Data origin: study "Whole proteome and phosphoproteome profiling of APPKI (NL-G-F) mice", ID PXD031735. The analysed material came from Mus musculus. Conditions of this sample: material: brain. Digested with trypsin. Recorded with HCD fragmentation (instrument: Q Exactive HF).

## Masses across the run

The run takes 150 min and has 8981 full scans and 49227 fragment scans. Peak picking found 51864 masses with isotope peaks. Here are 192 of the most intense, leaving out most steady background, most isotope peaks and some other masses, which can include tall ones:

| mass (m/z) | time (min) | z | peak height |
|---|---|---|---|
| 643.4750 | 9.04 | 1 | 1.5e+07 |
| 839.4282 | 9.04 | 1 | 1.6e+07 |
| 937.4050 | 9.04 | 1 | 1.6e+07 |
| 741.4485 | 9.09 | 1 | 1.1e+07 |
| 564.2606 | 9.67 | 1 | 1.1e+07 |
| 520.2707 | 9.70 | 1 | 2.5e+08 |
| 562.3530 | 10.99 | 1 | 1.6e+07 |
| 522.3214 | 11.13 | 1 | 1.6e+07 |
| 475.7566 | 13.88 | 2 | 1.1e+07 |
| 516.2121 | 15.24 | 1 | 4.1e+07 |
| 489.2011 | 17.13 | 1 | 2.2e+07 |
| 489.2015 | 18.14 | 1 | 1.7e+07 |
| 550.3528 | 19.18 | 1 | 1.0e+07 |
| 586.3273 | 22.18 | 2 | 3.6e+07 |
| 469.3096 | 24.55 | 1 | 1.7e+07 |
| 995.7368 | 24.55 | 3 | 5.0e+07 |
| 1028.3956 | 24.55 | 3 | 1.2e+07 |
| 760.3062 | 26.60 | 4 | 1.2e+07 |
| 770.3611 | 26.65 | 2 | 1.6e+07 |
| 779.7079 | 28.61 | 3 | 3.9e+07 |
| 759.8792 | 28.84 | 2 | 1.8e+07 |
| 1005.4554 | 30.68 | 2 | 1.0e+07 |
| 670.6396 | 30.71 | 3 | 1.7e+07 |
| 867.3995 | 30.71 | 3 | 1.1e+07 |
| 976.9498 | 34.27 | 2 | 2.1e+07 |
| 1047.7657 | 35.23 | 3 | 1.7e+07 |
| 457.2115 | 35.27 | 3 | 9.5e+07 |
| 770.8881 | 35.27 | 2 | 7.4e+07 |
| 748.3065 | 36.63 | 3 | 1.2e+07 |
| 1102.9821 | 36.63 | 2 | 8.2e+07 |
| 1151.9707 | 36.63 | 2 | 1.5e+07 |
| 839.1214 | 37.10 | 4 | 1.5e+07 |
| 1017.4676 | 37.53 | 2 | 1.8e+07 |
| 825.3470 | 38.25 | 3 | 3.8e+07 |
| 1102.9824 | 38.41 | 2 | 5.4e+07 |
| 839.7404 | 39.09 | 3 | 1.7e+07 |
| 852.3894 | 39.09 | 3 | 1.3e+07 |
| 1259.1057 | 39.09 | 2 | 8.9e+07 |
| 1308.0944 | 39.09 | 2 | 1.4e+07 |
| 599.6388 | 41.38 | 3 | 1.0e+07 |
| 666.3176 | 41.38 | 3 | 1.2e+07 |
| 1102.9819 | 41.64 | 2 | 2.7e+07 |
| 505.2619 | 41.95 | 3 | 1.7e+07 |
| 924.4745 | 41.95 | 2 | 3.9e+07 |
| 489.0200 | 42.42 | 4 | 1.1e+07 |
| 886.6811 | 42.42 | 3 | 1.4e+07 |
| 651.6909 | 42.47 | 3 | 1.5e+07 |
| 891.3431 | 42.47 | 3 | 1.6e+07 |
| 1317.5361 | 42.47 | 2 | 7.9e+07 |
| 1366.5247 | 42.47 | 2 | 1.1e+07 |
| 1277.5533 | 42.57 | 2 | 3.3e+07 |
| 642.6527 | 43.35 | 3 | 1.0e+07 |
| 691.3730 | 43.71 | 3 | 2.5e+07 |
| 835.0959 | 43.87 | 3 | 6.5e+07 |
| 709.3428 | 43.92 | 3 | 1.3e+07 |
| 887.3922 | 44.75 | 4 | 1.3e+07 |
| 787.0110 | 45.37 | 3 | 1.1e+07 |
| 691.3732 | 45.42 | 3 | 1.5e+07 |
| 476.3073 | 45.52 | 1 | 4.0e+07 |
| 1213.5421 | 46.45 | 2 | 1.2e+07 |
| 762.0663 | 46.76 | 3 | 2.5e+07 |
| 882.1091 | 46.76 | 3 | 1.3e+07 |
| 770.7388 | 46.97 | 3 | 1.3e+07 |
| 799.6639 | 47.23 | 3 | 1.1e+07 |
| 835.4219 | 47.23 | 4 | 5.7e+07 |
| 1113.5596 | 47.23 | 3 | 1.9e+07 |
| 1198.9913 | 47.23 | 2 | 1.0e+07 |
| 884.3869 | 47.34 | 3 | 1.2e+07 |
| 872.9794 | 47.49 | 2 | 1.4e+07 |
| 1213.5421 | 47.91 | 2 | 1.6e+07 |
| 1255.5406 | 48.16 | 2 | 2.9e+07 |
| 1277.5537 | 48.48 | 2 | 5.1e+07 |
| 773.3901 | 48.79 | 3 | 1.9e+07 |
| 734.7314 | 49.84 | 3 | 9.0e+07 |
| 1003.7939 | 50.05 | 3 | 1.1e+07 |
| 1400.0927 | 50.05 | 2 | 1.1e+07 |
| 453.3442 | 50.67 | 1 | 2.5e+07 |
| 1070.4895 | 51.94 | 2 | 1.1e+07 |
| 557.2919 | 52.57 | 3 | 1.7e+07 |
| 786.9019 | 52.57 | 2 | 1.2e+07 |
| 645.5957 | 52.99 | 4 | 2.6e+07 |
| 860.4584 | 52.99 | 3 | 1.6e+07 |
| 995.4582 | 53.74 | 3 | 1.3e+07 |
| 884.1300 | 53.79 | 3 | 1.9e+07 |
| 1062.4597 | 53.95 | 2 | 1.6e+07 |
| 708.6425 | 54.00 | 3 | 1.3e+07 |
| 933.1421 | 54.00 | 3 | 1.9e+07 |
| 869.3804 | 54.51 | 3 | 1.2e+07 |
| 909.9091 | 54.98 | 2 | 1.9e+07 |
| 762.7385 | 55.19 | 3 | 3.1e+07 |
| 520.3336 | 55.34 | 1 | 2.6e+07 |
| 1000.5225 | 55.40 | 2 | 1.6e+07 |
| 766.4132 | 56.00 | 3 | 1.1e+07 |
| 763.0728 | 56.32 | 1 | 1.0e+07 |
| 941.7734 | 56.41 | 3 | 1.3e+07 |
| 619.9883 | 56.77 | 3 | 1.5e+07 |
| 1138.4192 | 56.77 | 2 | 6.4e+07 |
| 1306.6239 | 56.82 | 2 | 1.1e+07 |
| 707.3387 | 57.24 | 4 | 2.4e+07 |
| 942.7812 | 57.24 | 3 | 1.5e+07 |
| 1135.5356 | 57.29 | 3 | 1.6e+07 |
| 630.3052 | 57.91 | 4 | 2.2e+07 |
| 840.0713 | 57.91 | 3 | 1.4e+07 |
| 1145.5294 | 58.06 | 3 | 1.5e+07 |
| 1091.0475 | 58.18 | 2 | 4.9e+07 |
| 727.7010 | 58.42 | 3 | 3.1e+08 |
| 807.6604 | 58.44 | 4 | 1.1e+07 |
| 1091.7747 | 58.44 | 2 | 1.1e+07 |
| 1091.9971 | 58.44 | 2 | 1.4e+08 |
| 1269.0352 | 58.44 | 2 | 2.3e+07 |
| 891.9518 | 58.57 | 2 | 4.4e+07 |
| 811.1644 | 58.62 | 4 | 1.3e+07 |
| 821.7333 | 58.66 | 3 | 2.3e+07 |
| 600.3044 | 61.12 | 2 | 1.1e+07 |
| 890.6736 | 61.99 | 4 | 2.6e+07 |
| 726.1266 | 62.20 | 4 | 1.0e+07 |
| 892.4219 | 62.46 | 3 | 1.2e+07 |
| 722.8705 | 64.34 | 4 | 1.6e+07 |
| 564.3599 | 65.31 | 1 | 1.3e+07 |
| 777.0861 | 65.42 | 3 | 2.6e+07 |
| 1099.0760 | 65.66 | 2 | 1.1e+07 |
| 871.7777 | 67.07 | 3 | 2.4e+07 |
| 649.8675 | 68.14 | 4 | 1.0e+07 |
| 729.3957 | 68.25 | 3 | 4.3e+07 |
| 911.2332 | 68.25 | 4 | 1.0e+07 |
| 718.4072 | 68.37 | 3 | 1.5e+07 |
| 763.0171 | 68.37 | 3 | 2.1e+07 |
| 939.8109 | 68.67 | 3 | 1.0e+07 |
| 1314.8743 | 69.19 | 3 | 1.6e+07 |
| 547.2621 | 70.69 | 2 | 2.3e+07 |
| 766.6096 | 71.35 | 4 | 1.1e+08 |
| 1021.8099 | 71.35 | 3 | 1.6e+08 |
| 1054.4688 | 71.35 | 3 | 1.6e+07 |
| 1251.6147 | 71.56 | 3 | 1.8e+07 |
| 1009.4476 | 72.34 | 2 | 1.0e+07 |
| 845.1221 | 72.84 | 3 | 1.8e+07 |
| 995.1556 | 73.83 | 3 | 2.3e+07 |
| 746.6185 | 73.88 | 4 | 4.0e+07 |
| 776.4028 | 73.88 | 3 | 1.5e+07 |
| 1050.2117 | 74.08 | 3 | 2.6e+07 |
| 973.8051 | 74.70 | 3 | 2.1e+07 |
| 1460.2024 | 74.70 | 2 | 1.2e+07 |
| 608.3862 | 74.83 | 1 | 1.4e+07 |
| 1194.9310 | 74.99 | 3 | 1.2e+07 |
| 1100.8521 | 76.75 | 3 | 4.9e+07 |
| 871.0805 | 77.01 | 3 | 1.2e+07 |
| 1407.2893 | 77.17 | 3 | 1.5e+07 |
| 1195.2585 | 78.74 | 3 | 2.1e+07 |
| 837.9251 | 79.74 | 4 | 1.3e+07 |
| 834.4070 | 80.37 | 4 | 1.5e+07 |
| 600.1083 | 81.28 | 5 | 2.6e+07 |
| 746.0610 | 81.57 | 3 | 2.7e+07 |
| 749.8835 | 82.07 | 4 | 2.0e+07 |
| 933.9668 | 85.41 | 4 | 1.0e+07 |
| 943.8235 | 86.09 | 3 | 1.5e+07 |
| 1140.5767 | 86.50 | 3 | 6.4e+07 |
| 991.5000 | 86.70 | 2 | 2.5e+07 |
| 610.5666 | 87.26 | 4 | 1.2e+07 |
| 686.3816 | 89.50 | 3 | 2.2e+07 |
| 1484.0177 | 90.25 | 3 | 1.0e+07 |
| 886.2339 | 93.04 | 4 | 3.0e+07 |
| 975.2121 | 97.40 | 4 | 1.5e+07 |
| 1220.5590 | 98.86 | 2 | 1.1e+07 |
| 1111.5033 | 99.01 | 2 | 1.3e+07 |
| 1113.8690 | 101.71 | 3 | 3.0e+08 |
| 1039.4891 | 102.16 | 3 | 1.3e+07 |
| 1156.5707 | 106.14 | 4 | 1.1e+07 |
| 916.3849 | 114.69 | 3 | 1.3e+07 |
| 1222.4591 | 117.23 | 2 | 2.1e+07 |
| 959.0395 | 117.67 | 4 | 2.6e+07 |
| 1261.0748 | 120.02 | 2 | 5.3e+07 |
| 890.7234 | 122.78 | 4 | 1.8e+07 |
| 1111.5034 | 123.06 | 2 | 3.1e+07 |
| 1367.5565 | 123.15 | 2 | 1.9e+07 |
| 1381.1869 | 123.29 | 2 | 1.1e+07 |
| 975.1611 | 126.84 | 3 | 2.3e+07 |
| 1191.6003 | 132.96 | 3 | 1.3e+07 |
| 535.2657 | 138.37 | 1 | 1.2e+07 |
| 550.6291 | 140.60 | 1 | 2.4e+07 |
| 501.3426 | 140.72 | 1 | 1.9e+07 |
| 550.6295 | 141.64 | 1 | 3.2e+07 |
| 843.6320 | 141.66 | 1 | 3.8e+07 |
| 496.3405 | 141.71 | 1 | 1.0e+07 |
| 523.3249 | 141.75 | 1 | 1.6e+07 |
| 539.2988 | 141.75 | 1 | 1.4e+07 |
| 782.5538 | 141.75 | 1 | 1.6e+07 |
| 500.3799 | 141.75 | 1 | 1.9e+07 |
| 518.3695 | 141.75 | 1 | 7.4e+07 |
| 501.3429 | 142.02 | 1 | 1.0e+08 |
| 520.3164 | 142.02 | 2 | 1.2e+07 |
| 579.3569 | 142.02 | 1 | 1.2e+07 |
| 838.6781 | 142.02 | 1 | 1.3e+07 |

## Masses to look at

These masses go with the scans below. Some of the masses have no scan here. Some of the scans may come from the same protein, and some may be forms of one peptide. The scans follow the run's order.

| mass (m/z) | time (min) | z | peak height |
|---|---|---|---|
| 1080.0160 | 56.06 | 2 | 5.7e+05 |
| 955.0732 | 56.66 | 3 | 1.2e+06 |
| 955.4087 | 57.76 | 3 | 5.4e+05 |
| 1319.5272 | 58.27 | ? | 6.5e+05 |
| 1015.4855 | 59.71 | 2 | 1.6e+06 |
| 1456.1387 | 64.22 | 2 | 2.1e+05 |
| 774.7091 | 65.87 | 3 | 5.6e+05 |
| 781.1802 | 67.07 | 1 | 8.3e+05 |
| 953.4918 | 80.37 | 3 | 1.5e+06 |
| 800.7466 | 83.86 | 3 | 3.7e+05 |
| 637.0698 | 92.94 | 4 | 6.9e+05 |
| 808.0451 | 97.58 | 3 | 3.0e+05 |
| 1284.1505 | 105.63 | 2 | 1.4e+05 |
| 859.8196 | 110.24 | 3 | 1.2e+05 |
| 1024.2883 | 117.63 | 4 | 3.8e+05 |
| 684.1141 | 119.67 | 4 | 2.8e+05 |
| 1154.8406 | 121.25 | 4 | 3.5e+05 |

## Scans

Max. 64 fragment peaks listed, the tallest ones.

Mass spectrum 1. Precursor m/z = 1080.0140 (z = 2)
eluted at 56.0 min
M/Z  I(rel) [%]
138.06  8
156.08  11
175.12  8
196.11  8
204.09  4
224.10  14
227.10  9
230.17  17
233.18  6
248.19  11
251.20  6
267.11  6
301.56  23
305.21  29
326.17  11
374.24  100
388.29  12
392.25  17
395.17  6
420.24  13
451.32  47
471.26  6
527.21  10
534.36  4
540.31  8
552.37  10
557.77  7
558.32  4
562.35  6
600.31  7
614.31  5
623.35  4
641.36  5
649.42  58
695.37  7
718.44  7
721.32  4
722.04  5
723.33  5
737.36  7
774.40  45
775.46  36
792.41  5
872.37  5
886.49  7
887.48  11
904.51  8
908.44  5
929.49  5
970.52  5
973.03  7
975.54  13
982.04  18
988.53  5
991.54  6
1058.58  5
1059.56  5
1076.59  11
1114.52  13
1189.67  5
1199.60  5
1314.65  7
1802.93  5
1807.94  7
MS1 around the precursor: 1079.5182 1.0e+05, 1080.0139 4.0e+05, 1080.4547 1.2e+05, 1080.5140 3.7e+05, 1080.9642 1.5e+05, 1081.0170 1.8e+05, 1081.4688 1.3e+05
Peptide call: [TMTpro]-SPS[Phospho]TDITAEGS[Phospho]PTK[TMTpro]
Chance of being right: 55%
Also possible: [TMTpro]-S[Phospho]PSTDITAEGS[Phospho]PTK[TMTpro], 25%; [TMTpro]-SPST[Phospho]DITAEGS[Phospho]PTK[TMTpro], 20%
Peak identities (best match): cleaved tag 305.21 | b1 392.25 | y1 451.32 | y2-H2O 534.36 | y2 552.37 | b3-H3PO4 558.32 | y3 649.42 | y4-H3PO4 718.44 | b5-H3PO4 774.40 | y5-H3PO4 775.46 | b5 872.37 | b6-H3PO4 887.48 | y6-H3PO4 904.51 | y7-H3PO4 975.54 | b7-H3PO4 988.53 | b8-H3PO4 1059.56 | y8-H3PO4 1076.59 | y9-H3PO4 1189.67

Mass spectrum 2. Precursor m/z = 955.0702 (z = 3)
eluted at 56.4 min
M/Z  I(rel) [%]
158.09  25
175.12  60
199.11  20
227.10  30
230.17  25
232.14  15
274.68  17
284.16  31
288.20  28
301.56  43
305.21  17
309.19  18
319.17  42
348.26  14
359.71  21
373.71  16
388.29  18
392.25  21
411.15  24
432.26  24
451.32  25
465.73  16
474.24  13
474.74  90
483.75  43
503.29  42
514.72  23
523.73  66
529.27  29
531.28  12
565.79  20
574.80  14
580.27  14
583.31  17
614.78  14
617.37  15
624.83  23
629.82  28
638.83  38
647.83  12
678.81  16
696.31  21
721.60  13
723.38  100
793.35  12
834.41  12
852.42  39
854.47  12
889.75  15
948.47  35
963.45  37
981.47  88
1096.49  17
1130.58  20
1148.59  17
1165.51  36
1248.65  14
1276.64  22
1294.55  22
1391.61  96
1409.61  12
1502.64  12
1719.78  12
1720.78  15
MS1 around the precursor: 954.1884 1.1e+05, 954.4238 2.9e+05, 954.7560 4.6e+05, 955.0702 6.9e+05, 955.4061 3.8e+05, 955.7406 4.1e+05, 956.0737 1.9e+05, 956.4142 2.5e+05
Peptide call: [TMTpro]-SRS[Phospho]ESDLSQPES[Phospho]DEEGYALSGR
Chance of being right: 95%
Also possible: none found
Peak identities: y1-NH3 158.09 | y1 175.12 | PE-CO internal 199.11 | PE internal 227.10 | y2 232.14 | b2++ 274.68 | cleaved tag 305.21 | b3-H3PO4++ 309.19 | y3 319.17 | b4-H3PO4++ 373.71 | b1 392.25 | y4 432.26 | b6-H3PO4++ 474.74 | y5 503.29 | b6-H2O++ 514.72 | b6++ 523.73 | b7-H3PO4++ 531.28 | b8-H3PO4++ 574.80 | b7++ 580.27 | b8-H2O++ 614.78 | b3-H3PO4 617.37 | b9-H3PO4++ 638.83 | b9-H2O++ 678.81 | y13-H3PO4++ 696.31 | y7 723.38 | y8-H2O 834.41 | y8 852.42 | b6-H3PO4 948.47 | y9-H2O 963.45 | y9 981.47 | y10 1096.49 | b8-H3PO4 1148.59 | y11-H3PO4 1165.51 | b9-H3PO4 1276.64 | y12-H3PO4 1294.55 | y13-H3PO4 1391.61 | y16-H3PO4 1719.78 | y16-H3PO4 isotope 1720.78

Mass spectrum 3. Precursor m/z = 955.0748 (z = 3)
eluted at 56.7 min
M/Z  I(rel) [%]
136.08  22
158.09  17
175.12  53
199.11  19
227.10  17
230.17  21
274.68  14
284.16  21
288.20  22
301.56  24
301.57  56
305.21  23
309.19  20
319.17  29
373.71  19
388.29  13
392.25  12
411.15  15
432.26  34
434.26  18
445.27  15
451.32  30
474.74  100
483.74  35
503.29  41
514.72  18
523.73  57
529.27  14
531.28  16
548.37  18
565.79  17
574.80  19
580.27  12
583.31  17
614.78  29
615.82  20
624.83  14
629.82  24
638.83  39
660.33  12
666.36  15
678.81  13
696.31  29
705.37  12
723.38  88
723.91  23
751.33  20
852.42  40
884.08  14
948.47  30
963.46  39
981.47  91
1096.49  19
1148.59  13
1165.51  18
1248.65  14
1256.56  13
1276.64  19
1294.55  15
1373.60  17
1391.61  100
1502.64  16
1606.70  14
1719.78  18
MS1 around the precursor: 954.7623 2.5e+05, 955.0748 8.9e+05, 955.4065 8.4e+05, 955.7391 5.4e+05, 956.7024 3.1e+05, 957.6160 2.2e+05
The same precursor as scan 2 and at about the same time. Shared peaks include that scan's y1, y3, y4, y5, y7, y8, y9 and y10.
Peptide call: [TMTpro]-SRS[Phospho]ESDLSQPES[Phospho]DEEGYALSGR
Chance of being right: 90%
Also possible: [TMTpro]-S[Phospho]RSESDLSQPES[Phospho]DEEGYALSGR, 5%
Peak identities (best match): imm(Y) 136.08 | y1-NH3 158.09 | y1 175.12 | PE-CO internal 199.11 | PE internal 227.10 | b2++ 274.68 | cleaved tag 305.21 | b3-H3PO4++ 309.19 | y3 319.17 | b4-H3PO4++ 373.71 | b1 392.25 | y4 432.26 | b6-H3PO4++ 474.74 | y5 503.29 | b6-H2O++ 514.72 | b6++ 523.73 | b7-H3PO4++ 531.28 | b8-H3PO4++ 574.80 | b7++ 580.27 | b8-H2O++ 614.78 | b9-H3PO4++ 638.83 | y6 666.36 | b9-H2O++ 678.81 | y13-H3PO4++ 696.31 | y7-H2O 705.37 | y7 723.38 | y8 852.42 | b6-H3PO4 948.47 | y9-H2O 963.46 | y9 981.47 | y10 1096.49 | b8-H3PO4 1148.59 | y11-H3PO4 1165.51 | b9-H3PO4 1276.64 | y12-H3PO4 1294.55 | y13-H3PO4 1391.61 | y15-H3PO4 1606.70 | y16-H3PO4 1719.78

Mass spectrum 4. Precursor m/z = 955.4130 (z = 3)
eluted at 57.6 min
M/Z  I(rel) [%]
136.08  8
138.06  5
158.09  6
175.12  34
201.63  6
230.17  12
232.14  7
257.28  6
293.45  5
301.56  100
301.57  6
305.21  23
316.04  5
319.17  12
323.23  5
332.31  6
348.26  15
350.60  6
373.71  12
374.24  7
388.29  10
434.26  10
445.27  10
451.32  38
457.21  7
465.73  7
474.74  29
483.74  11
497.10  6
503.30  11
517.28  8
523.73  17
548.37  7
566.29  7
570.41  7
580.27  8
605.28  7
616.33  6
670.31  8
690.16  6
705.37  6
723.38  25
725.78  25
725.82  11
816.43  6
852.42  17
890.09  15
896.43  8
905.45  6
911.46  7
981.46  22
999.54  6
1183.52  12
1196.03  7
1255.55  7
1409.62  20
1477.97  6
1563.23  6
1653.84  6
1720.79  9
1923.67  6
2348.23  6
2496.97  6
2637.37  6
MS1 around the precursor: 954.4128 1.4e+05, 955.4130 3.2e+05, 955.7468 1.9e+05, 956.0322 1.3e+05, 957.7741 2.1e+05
Peptide call: [TMTpro]-S[Phospho]RSESDLS[Phospho]QPESDEEGYALSGR selected as M+1
Chance of being right: 60%
Also possible: [TMTpro]-SRS[Phospho]ESDLS[Phospho]QPESDEEGYALSGR selected as M+1, 25%; other, 15%
Peak identities (best match): imm(Y) 136.08 | y1-NH3 158.09 | y1 175.12 | y2 232.14 | cleaved tag 305.21 | y3 319.17 | b4-H3PO4++ 373.71 | b5-H2O++ 457.21 | b6-H3PO4++ 474.74 | y5 503.30 | b6++ 523.73 | b7++ 580.27 | y7-H2O 705.37 | y7 723.38 | y8 852.42 | y9 981.46 | y11 1183.52 | y13 1409.62

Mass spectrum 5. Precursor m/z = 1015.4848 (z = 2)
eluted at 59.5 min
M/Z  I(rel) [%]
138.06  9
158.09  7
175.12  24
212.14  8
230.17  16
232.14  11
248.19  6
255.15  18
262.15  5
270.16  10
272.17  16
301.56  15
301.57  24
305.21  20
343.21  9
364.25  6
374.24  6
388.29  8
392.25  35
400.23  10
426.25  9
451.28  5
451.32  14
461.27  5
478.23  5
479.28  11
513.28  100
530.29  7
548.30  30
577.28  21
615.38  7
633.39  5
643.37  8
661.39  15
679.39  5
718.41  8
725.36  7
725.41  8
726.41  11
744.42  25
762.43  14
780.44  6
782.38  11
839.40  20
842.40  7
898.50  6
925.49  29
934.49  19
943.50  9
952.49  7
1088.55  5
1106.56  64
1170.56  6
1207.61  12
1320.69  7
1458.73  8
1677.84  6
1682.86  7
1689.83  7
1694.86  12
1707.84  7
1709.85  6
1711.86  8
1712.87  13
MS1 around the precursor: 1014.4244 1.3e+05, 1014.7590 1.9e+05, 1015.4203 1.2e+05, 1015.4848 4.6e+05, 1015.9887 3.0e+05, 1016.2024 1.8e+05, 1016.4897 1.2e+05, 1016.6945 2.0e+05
Peptide call: [TMTpro]-SSSLT[Phospho]PGLGGPDSM[Oxidation]APR
Chance of being right: 80%
Also possible: [TMTpro]-SSS[Phospho]LTPGLGGPDSM[Oxidation]APR, 15%
Peak identities (best match): y1-NH3 158.09 | y1 175.12 | y2-NH3 255.15 | y2 272.17 | cleaved tag 305.21 | y3 343.21 | a1 364.25 | b1 392.25 | y4-CH4SO 426.25 | a2 451.28 | b2-H2O 461.27 | b2 479.28 | y5-CH4SO 513.28 | b3-H2O 548.30 | y5 577.28 | b4-H2O 661.39 | b4 679.39 | b5-H3PO4 762.43 | y8-CH4SO 782.38 | y9-CH4SO 839.40 | b5-H2O 842.40 | y10-CH4SO 952.49 | y12-CH4SO 1106.56 | y12 1170.56

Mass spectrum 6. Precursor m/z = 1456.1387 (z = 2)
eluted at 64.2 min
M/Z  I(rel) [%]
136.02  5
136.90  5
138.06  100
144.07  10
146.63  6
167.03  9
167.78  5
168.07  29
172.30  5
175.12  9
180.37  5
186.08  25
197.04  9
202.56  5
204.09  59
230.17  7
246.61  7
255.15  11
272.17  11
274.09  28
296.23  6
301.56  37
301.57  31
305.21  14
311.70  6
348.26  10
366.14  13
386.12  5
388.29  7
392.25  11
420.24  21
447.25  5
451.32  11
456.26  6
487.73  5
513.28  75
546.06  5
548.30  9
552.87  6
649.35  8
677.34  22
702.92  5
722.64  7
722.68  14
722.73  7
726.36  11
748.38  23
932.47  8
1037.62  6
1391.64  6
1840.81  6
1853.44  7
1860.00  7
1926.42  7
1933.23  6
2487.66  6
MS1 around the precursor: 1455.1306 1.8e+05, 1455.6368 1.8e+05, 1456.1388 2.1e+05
Peptide call: [TMTpro]-DQEAPSPEALPS[Phospho]PGQES[Phospho]PDGPSPR selected as M+2
Chance of being right: 80%
Also possible: other, 20%
Peak identities: y1 175.12 | y2-NH3 255.15 | y2 272.17 | cleaved tag 305.21 | a1 392.25 | b1 420.24 | y4 456.26 | y5 513.28 | b2 548.30 | a3 649.35 | b3 677.34 | b4 748.38 | b6 932.47

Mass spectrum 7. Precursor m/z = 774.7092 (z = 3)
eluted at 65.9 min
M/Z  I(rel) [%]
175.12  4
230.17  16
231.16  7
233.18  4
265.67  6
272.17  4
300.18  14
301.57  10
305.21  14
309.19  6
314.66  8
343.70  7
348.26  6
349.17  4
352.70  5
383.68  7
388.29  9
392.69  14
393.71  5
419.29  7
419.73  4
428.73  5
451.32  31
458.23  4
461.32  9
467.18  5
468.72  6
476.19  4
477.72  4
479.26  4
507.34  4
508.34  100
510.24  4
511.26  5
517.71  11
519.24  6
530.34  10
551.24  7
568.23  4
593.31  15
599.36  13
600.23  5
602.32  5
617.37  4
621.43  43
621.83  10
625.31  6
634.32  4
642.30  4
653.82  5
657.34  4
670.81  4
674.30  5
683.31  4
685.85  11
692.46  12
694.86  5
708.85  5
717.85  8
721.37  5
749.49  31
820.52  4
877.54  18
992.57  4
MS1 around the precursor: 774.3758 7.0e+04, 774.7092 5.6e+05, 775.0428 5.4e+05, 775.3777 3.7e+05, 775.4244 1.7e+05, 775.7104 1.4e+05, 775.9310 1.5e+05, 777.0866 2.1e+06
Peptide call: [TMTpro]-RS[Phospho]SS[Phospho]STM[Oxidation]LDGAGALGK[TMTpro]
Chance of being right: 55%
Also possible: [TMTpro]-RS[Phospho]SSS[Phospho]TM[Oxidation]LDGAGALGK[TMTpro], 20%; [TMTpro]-RS[Phospho]SSST[Phospho]M[Oxidation]LDGAGALGK[TMTpro], 10%; [TMTpro]-RSS[Phospho]S[Phospho]STM[Oxidation]LDGAGALGK[TMTpro], 5%
Peak identities (best match): b1++ 231.16 | b2-H3PO4++ 265.67 | cleaved tag 305.21 | b3-H3PO4++ 309.19 | b2++ 314.66 | b3-H2O++ 349.17 | b4-H3PO4++ 392.69 | y1 451.32 | b1 461.32 | b5-H2O++ 476.19 | y2 508.34 | b2-H3PO4 530.34 | b7-H2O++ 600.23 | b3-H3PO4 617.37 | y3 621.43 | b9-H3PO4++ 674.30 | y4 692.46 | y5 749.49 | y6 820.52 | y7 877.54 | y8 992.57

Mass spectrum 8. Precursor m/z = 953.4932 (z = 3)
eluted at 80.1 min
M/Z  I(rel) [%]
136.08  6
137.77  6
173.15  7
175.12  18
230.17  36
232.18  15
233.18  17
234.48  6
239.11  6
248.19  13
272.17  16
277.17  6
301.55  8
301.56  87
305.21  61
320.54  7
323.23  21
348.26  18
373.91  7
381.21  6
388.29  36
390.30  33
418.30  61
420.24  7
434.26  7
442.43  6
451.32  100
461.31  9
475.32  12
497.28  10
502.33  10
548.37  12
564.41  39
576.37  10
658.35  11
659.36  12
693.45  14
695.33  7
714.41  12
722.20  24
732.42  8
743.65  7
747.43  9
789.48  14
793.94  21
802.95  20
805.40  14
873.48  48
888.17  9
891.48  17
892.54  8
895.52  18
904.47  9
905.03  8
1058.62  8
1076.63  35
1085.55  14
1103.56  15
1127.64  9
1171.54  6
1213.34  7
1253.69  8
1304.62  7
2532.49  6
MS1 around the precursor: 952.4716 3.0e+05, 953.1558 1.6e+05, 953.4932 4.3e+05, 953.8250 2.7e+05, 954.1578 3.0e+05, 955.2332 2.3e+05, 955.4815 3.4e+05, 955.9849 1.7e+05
Peptide call: [TMTpro]-LGTGGGGS[Phospho]PDK[TMTpro]S[Phospho]PSAQELK[TMTpro]
Chance of being right: 85%
Also possible: [TMTpro]-LGTGGGGS[Phospho]PDK[TMTpro]SPS[Phospho]AQELK[TMTpro], 10%
Peak identities (best match): cleaved tag 305.21 | a1 390.30 | b1 418.30 | y1 451.32 | b2 475.32 | a3 548.37 | y2 564.41 | b3 576.37 | y3 693.45 | b6 747.43 | y9-H3PO4++ 789.48 | b8-H3PO4 873.48 | y5 892.54 | y11-H3PO4++ 895.52 | y7-H2O 1058.62 | y7 1076.63 | b10-H3PO4 1085.55

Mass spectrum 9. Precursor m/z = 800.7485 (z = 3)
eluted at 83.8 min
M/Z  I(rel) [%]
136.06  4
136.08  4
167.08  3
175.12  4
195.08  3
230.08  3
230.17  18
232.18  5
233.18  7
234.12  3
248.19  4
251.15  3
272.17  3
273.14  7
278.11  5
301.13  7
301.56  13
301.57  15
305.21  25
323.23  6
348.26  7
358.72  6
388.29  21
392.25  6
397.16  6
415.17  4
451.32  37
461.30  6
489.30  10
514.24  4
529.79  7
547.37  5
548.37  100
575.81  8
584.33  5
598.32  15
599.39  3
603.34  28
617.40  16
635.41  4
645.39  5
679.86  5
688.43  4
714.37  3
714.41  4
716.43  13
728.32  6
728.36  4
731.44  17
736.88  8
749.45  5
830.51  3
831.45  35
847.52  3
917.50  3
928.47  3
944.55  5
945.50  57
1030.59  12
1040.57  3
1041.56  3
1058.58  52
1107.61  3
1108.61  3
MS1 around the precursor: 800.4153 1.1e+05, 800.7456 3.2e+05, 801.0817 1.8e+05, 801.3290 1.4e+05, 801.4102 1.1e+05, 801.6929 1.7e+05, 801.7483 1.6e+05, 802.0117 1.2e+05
Peptide call: [TMTpro]-PSNLDNLHYNVNS[Phospho]PK[TMTpro]
Chance of being right: 99%
Also possible: none found
Peak identities: imm(Y) 136.08 | DN internal 230.08 | LH internal 251.15 | HY-CO internal 273.14 | YN internal 278.11 | HY internal 301.13 | cleaved tag 305.21 | HYN internal 415.17 | y1 451.32 | a2 461.30 | b2 489.30 | HYNV internal 514.24 | y2 548.37 | b8++ 598.32 | b3 603.34 | y3-H3PO4 617.40 | b9++ 679.86 | a4 688.43 | b4 716.43 | y4-H3PO4 731.44 | b10++ 736.88 | y5-H3PO4 830.51 | b5 831.45 | a6 917.50 | y6-H3PO4 944.55 | b6 945.50 | a7 1030.59 | b7-H2O 1040.57 | b7-NH3 1041.56 | b7 1058.58 | y7-H3PO4 1107.61 | y7-H3PO4 isotope 1108.61

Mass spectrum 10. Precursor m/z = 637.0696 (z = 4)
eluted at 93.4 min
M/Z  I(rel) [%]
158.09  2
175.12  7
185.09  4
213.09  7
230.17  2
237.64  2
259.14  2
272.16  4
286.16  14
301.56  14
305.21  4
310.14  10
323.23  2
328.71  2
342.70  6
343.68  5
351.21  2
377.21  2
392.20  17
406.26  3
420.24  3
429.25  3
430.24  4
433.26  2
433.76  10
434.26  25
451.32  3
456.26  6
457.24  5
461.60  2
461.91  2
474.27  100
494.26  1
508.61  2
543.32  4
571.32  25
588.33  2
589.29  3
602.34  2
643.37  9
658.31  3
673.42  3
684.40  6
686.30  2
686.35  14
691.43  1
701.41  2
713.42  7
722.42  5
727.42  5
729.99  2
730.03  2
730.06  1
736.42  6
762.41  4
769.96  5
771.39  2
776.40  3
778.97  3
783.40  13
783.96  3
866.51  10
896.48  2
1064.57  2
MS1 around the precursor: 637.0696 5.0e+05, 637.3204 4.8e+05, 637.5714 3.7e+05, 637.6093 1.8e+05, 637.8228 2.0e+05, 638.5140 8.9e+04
Peptide call: [TMTpro]-EHLLS[Phospho]PPRS[Phospho]PALPPDPTTR
Chance of being right: 99%
Also possible: none found
Peak identities: y1-NH3 158.09 | y1 175.12 | PD-CO internal 185.09 | PD internal 213.09 | y4++ 237.64 | y2-NH3 259.14 | b2++ 286.16 | cleaved tag 305.21 | PPD internal 310.14 | b3++ 342.70 | y6++ 343.68 | PPR internal 351.21 | y3 377.21 | y7++ 392.20 | a1 406.26 | b5-H3PO4++ 433.76 | b1 434.26 | y4-H2O 456.26 | y4-NH3 457.24 | y4 474.27 | a2 543.32 | b2 571.32 | y5 589.29 | b3 684.40 | PPRS[Phospho]PA internal 686.30 | y6 686.35 | b11-H3PO4++ 776.40 | y7 783.40 | b5-H3PO4 866.51 | y8 896.48 | y10 1064.57

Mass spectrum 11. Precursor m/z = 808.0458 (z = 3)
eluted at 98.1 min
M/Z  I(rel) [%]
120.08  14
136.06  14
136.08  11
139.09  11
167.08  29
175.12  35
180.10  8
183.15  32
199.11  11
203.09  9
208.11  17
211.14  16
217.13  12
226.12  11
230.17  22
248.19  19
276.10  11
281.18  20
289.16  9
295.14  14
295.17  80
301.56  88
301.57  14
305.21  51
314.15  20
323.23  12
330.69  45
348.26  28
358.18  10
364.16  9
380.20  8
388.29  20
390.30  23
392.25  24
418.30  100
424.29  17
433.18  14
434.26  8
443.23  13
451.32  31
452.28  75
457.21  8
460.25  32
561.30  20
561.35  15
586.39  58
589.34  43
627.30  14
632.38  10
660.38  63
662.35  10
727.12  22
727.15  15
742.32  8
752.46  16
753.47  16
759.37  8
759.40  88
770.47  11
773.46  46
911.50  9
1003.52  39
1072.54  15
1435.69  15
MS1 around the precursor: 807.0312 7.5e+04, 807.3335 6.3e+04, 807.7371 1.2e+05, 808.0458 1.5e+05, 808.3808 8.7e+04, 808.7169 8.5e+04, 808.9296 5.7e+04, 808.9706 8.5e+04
Peptide call: [TMTpro]-FHALSS[Phospho]PQS[Phospho]PFPTTPTSR
Chance of being right: 85%
Also possible: [TMTpro]-FHALS[Phospho]SPQS[Phospho]PFPTTPTSR, 15%
Peak identities (best match): imm(F) 120.08 | y1 175.12 | PT internal 199.11 | PQ internal 226.12 | b2++ 295.17 | cleaved tag 305.21 | b3++ 330.69 | y7++ 380.20 | a1 424.29 | y4-NH3 443.23 | b1 452.28 | y4 460.25 | y5 561.30 | a2 561.35 | b2 589.34 | a3 632.38 | b3 660.38 | y6 662.35 | y7 759.40 | b4 773.46 | y9 1003.52 | y10-H3PO4 1072.54

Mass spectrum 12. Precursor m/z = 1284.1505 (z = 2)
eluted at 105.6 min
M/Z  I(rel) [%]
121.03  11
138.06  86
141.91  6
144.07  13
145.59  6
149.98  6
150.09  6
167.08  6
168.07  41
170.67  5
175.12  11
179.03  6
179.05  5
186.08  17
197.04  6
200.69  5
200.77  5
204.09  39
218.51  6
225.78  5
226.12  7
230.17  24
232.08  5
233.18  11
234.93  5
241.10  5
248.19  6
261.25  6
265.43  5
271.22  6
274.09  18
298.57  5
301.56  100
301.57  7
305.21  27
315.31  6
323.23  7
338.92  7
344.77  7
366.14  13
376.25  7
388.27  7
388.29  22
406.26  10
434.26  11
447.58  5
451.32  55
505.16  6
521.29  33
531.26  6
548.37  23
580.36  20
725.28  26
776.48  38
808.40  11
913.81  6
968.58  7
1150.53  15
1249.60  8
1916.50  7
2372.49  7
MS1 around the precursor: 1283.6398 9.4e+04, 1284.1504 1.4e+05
Peptide call: [TMTpro]-TDTGENNNVFNLS[Phospho]PVEK[TMTpro] selected as M+1
Chance of being right: 90%
Also possible: none found
Peak identities: cleaved tag 305.21 | b1 406.26 | y1 451.32 | b2 521.29 | y2 580.36 | y4 776.48 | b5 808.40 | b8 1150.53 | b9 1249.60

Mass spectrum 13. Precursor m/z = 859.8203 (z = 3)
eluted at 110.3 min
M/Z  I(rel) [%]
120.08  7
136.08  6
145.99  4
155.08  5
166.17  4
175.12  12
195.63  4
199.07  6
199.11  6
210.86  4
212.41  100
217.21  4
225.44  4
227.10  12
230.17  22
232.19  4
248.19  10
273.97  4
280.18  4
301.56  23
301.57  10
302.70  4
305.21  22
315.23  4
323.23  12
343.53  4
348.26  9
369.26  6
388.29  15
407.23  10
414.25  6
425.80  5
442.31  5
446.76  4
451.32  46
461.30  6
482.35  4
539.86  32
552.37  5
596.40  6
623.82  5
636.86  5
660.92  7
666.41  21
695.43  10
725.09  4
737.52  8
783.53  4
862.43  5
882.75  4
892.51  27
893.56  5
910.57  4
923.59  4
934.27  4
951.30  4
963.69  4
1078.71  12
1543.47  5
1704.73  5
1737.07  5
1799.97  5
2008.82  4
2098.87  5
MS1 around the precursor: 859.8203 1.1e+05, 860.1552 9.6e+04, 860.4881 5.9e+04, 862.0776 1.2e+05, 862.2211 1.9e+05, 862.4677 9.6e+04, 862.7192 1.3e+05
Peptide call: [TMTpro]-K[TMTpro]LIDLES[Phospho]PTPESQK[TMTpro]
Chance of being right: 95%
Also possible: none found
Peak identities: cleaved tag 305.21 | b1++ 369.26 | b2++ 425.80 | y5++ 446.76 | y1 451.32 | b3++ 482.35 | b4++ 539.86 | b5++ 596.40 | b6++ 660.92 | y3 666.41 | b7-H3PO4++ 695.43 | b1 737.52 | y5 892.51 | b3 963.69 | b4 1078.71

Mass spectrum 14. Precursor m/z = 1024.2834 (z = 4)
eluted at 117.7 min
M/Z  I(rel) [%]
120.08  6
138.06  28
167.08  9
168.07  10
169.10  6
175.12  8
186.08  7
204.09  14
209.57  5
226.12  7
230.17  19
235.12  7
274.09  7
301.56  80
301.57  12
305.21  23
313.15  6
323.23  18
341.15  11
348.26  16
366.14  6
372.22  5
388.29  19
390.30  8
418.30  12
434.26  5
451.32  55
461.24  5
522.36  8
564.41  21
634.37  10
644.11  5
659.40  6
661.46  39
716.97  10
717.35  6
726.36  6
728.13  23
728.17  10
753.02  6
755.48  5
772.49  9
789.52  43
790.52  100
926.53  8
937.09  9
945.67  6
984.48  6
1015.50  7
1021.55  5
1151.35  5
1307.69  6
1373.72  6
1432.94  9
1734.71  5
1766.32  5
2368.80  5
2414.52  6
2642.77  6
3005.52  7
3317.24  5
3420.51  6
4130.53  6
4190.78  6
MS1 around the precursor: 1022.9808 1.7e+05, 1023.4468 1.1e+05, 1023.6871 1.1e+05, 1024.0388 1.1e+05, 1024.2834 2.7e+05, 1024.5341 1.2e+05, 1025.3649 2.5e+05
Peptide call: not identified

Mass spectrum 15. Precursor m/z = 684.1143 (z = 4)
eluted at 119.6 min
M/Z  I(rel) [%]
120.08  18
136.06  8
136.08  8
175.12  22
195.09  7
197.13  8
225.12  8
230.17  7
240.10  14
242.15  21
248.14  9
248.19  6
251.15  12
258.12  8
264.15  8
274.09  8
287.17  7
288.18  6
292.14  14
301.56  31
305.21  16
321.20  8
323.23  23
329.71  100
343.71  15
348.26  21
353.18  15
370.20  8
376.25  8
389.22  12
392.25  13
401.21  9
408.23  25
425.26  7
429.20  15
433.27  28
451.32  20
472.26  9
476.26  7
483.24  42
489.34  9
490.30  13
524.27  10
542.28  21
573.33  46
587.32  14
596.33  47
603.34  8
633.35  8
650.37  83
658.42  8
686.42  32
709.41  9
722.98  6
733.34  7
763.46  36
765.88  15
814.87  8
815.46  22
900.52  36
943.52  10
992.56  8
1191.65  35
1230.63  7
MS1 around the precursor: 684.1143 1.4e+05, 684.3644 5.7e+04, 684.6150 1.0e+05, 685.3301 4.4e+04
Peptide call: [TMTpro]-QGT[Phospho]LEQLQFIPGHHLPQHLR
Chance of being right: 99%
Also possible: none found
Peak identities: imm(F) 120.08 | y1 175.12 | GH internal 195.09 | QL internal 242.15 | HL internal 251.15 | PGH internal 292.14 | cleaved tag 305.21 | LQF internal 389.22 | y3-NH3 408.23 | y3 425.26 | PGHH internal 429.20 | b1 433.27 | HLPQ internal 476.26 | b2 490.30 | PGHHL internal 542.28 | b3-H3PO4 573.33 | y10++ 596.33 | y5-NH3 633.35 | y5 650.37 | b4-H3PO4 686.42 | y6 763.46 | b5-H3PO4 815.46 | y7 900.52 | b6-H3PO4 943.52 | y10 1191.65

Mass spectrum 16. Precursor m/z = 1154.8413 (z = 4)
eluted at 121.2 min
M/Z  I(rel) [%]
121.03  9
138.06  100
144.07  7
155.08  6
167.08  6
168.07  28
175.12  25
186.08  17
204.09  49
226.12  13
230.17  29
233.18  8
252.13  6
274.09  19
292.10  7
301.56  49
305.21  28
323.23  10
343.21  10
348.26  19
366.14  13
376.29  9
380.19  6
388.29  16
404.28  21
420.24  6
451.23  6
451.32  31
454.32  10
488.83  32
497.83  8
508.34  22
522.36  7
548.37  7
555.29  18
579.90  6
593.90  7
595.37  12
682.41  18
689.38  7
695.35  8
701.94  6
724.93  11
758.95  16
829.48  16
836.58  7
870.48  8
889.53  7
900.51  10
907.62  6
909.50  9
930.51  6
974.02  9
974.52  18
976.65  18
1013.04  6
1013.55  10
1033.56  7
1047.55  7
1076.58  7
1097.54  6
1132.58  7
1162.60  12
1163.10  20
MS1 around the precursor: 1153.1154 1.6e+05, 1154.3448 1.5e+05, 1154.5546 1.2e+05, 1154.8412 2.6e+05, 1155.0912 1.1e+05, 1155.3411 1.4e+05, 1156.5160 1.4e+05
Peptide call: [TMTpro]-VK[TMTpro]AS[Phospho]PITNDGEDEFVPSDGLDK[TMTpro]DEYAFSSGK[TMTpro] selected as M+2
Chance of being right: 98%
Also possible: none found
Peak identities: cleaved tag 305.21 | a1 376.29 | b1 404.28 | y1 451.32 | b3++ 454.32 | b4-H3PO4++ 488.83 | y2 508.34 | b6-H3PO4++ 593.90 | y3 595.37 | y4 682.41 | b9-H3PO4++ 758.95 | y5 829.48 | b2 836.58 | y10++ 870.48 | y6 900.51 | b3 907.62 | b12-H3PO4++ 909.50 | b13-H3PO4++ 974.02 | b13-H3PO4++ isotope 974.52 | b4-H3PO4 976.65 | y13++ 1013.04 | y13++ isotope 1013.55 | b14-H3PO4++ 1047.55 | y16++ 1162.60 | y16++ isotope 1163.10

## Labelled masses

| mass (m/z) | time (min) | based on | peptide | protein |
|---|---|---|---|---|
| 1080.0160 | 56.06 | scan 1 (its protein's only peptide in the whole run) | [TMTpro]-SPS[Phospho]TDITAEGS[Phospho]PTK[TMTpro] (site uncertain) | Kcnq5 (rests on one peptide) |
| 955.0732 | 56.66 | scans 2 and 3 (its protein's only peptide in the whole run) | [TMTpro]-SRS[Phospho]ESDLSQPES[Phospho]DEEGYALSGR | Herc1 (rests on one peptide) |
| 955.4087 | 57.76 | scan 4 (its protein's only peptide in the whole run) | [TMTpro]-S[Phospho]RSESDLS[Phospho]QPESDEEGYALSGR selected as M+1 (site uncertain) | Herc1 (rests on one peptide) |
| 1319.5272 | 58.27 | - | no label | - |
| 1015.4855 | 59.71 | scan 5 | [TMTpro]-SSSLT[Phospho]PGLGGPDSM[Oxidation]APR (site uncertain) | Shisa7 |
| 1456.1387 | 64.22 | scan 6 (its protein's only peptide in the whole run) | [TMTpro]-DQEAPSPEALPS[Phospho]PGQES[Phospho]PDGPSPR selected as M+2 (uncertain) | Speg, if the peptide is right (rests on one peptide) |
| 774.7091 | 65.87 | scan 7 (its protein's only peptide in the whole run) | [TMTpro]-RS[Phospho]SS[Phospho]STM[Oxidation]LDGAGALGK[TMTpro] (site uncertain) | Pitpnm2 (rests on one peptide) |
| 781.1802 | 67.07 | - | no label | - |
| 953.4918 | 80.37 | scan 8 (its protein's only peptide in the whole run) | [TMTpro]-LGTGGGGS[Phospho]PDK[TMTpro]S[Phospho]PSAQELK[TMTpro] (site uncertain) | Stub1 (rests on one peptide) |
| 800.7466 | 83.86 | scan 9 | [TMTpro]-PSNLDNLHYNVNS[Phospho]PK[TMTpro] | Shisa7 |
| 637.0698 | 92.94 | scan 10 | [TMTpro]-EHLLS[Phospho]PPRS[Phospho]PALPPDPTTR | Shisa7 |
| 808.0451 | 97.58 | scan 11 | [TMTpro]-FHALSS[Phospho]PQS[Phospho]PFPTTPTSR (site uncertain) | Sipa1l1 |
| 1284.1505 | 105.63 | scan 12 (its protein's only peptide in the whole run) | [TMTpro]-TDTGENNNVFNLS[Phospho]PVEK[TMTpro] selected as M+1 | Pitpnm2 (rests on one peptide) |
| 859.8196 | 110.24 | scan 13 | [TMTpro]-K[TMTpro]LIDLES[Phospho]PTPESQK[TMTpro] | Sipa1l1 |
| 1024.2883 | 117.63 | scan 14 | no label | - |
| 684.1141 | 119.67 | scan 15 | [TMTpro]-QGT[Phospho]LEQLQFIPGHHLPQHLR | Shisa7 |
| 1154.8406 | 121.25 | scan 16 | [TMTpro]-VK[TMTpro]AS[Phospho]PITNDGEDEFVPSDGLDK[TMTpro]DEYAFSSGK[TMTpro] selected as M+2 | Top2b |

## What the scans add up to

- Scans 5, 9, 10 and 15: 4 peptides of Protein shisa-7 (Shisa7, Q8C3Q5). These scans cover residues 248-264, 275-289, 447-465 and 530-549 of its 558 residues.
- Scans 7 and 12: 2 peptides of Membrane-associated phosphatidylinositol transfer protein 2 (Pitpnm2, Q6ZPQ6). These scans cover residues 117-133 and 685-700 of its 1335 residues.
- Scans 11 and 13: 2 peptides of Signal-induced proliferation-associated 1-like protein 1 (Sipa1l1, Q8C0T5). These scans cover residues 1522-1535 and 1539-1556 of its 1782 residues.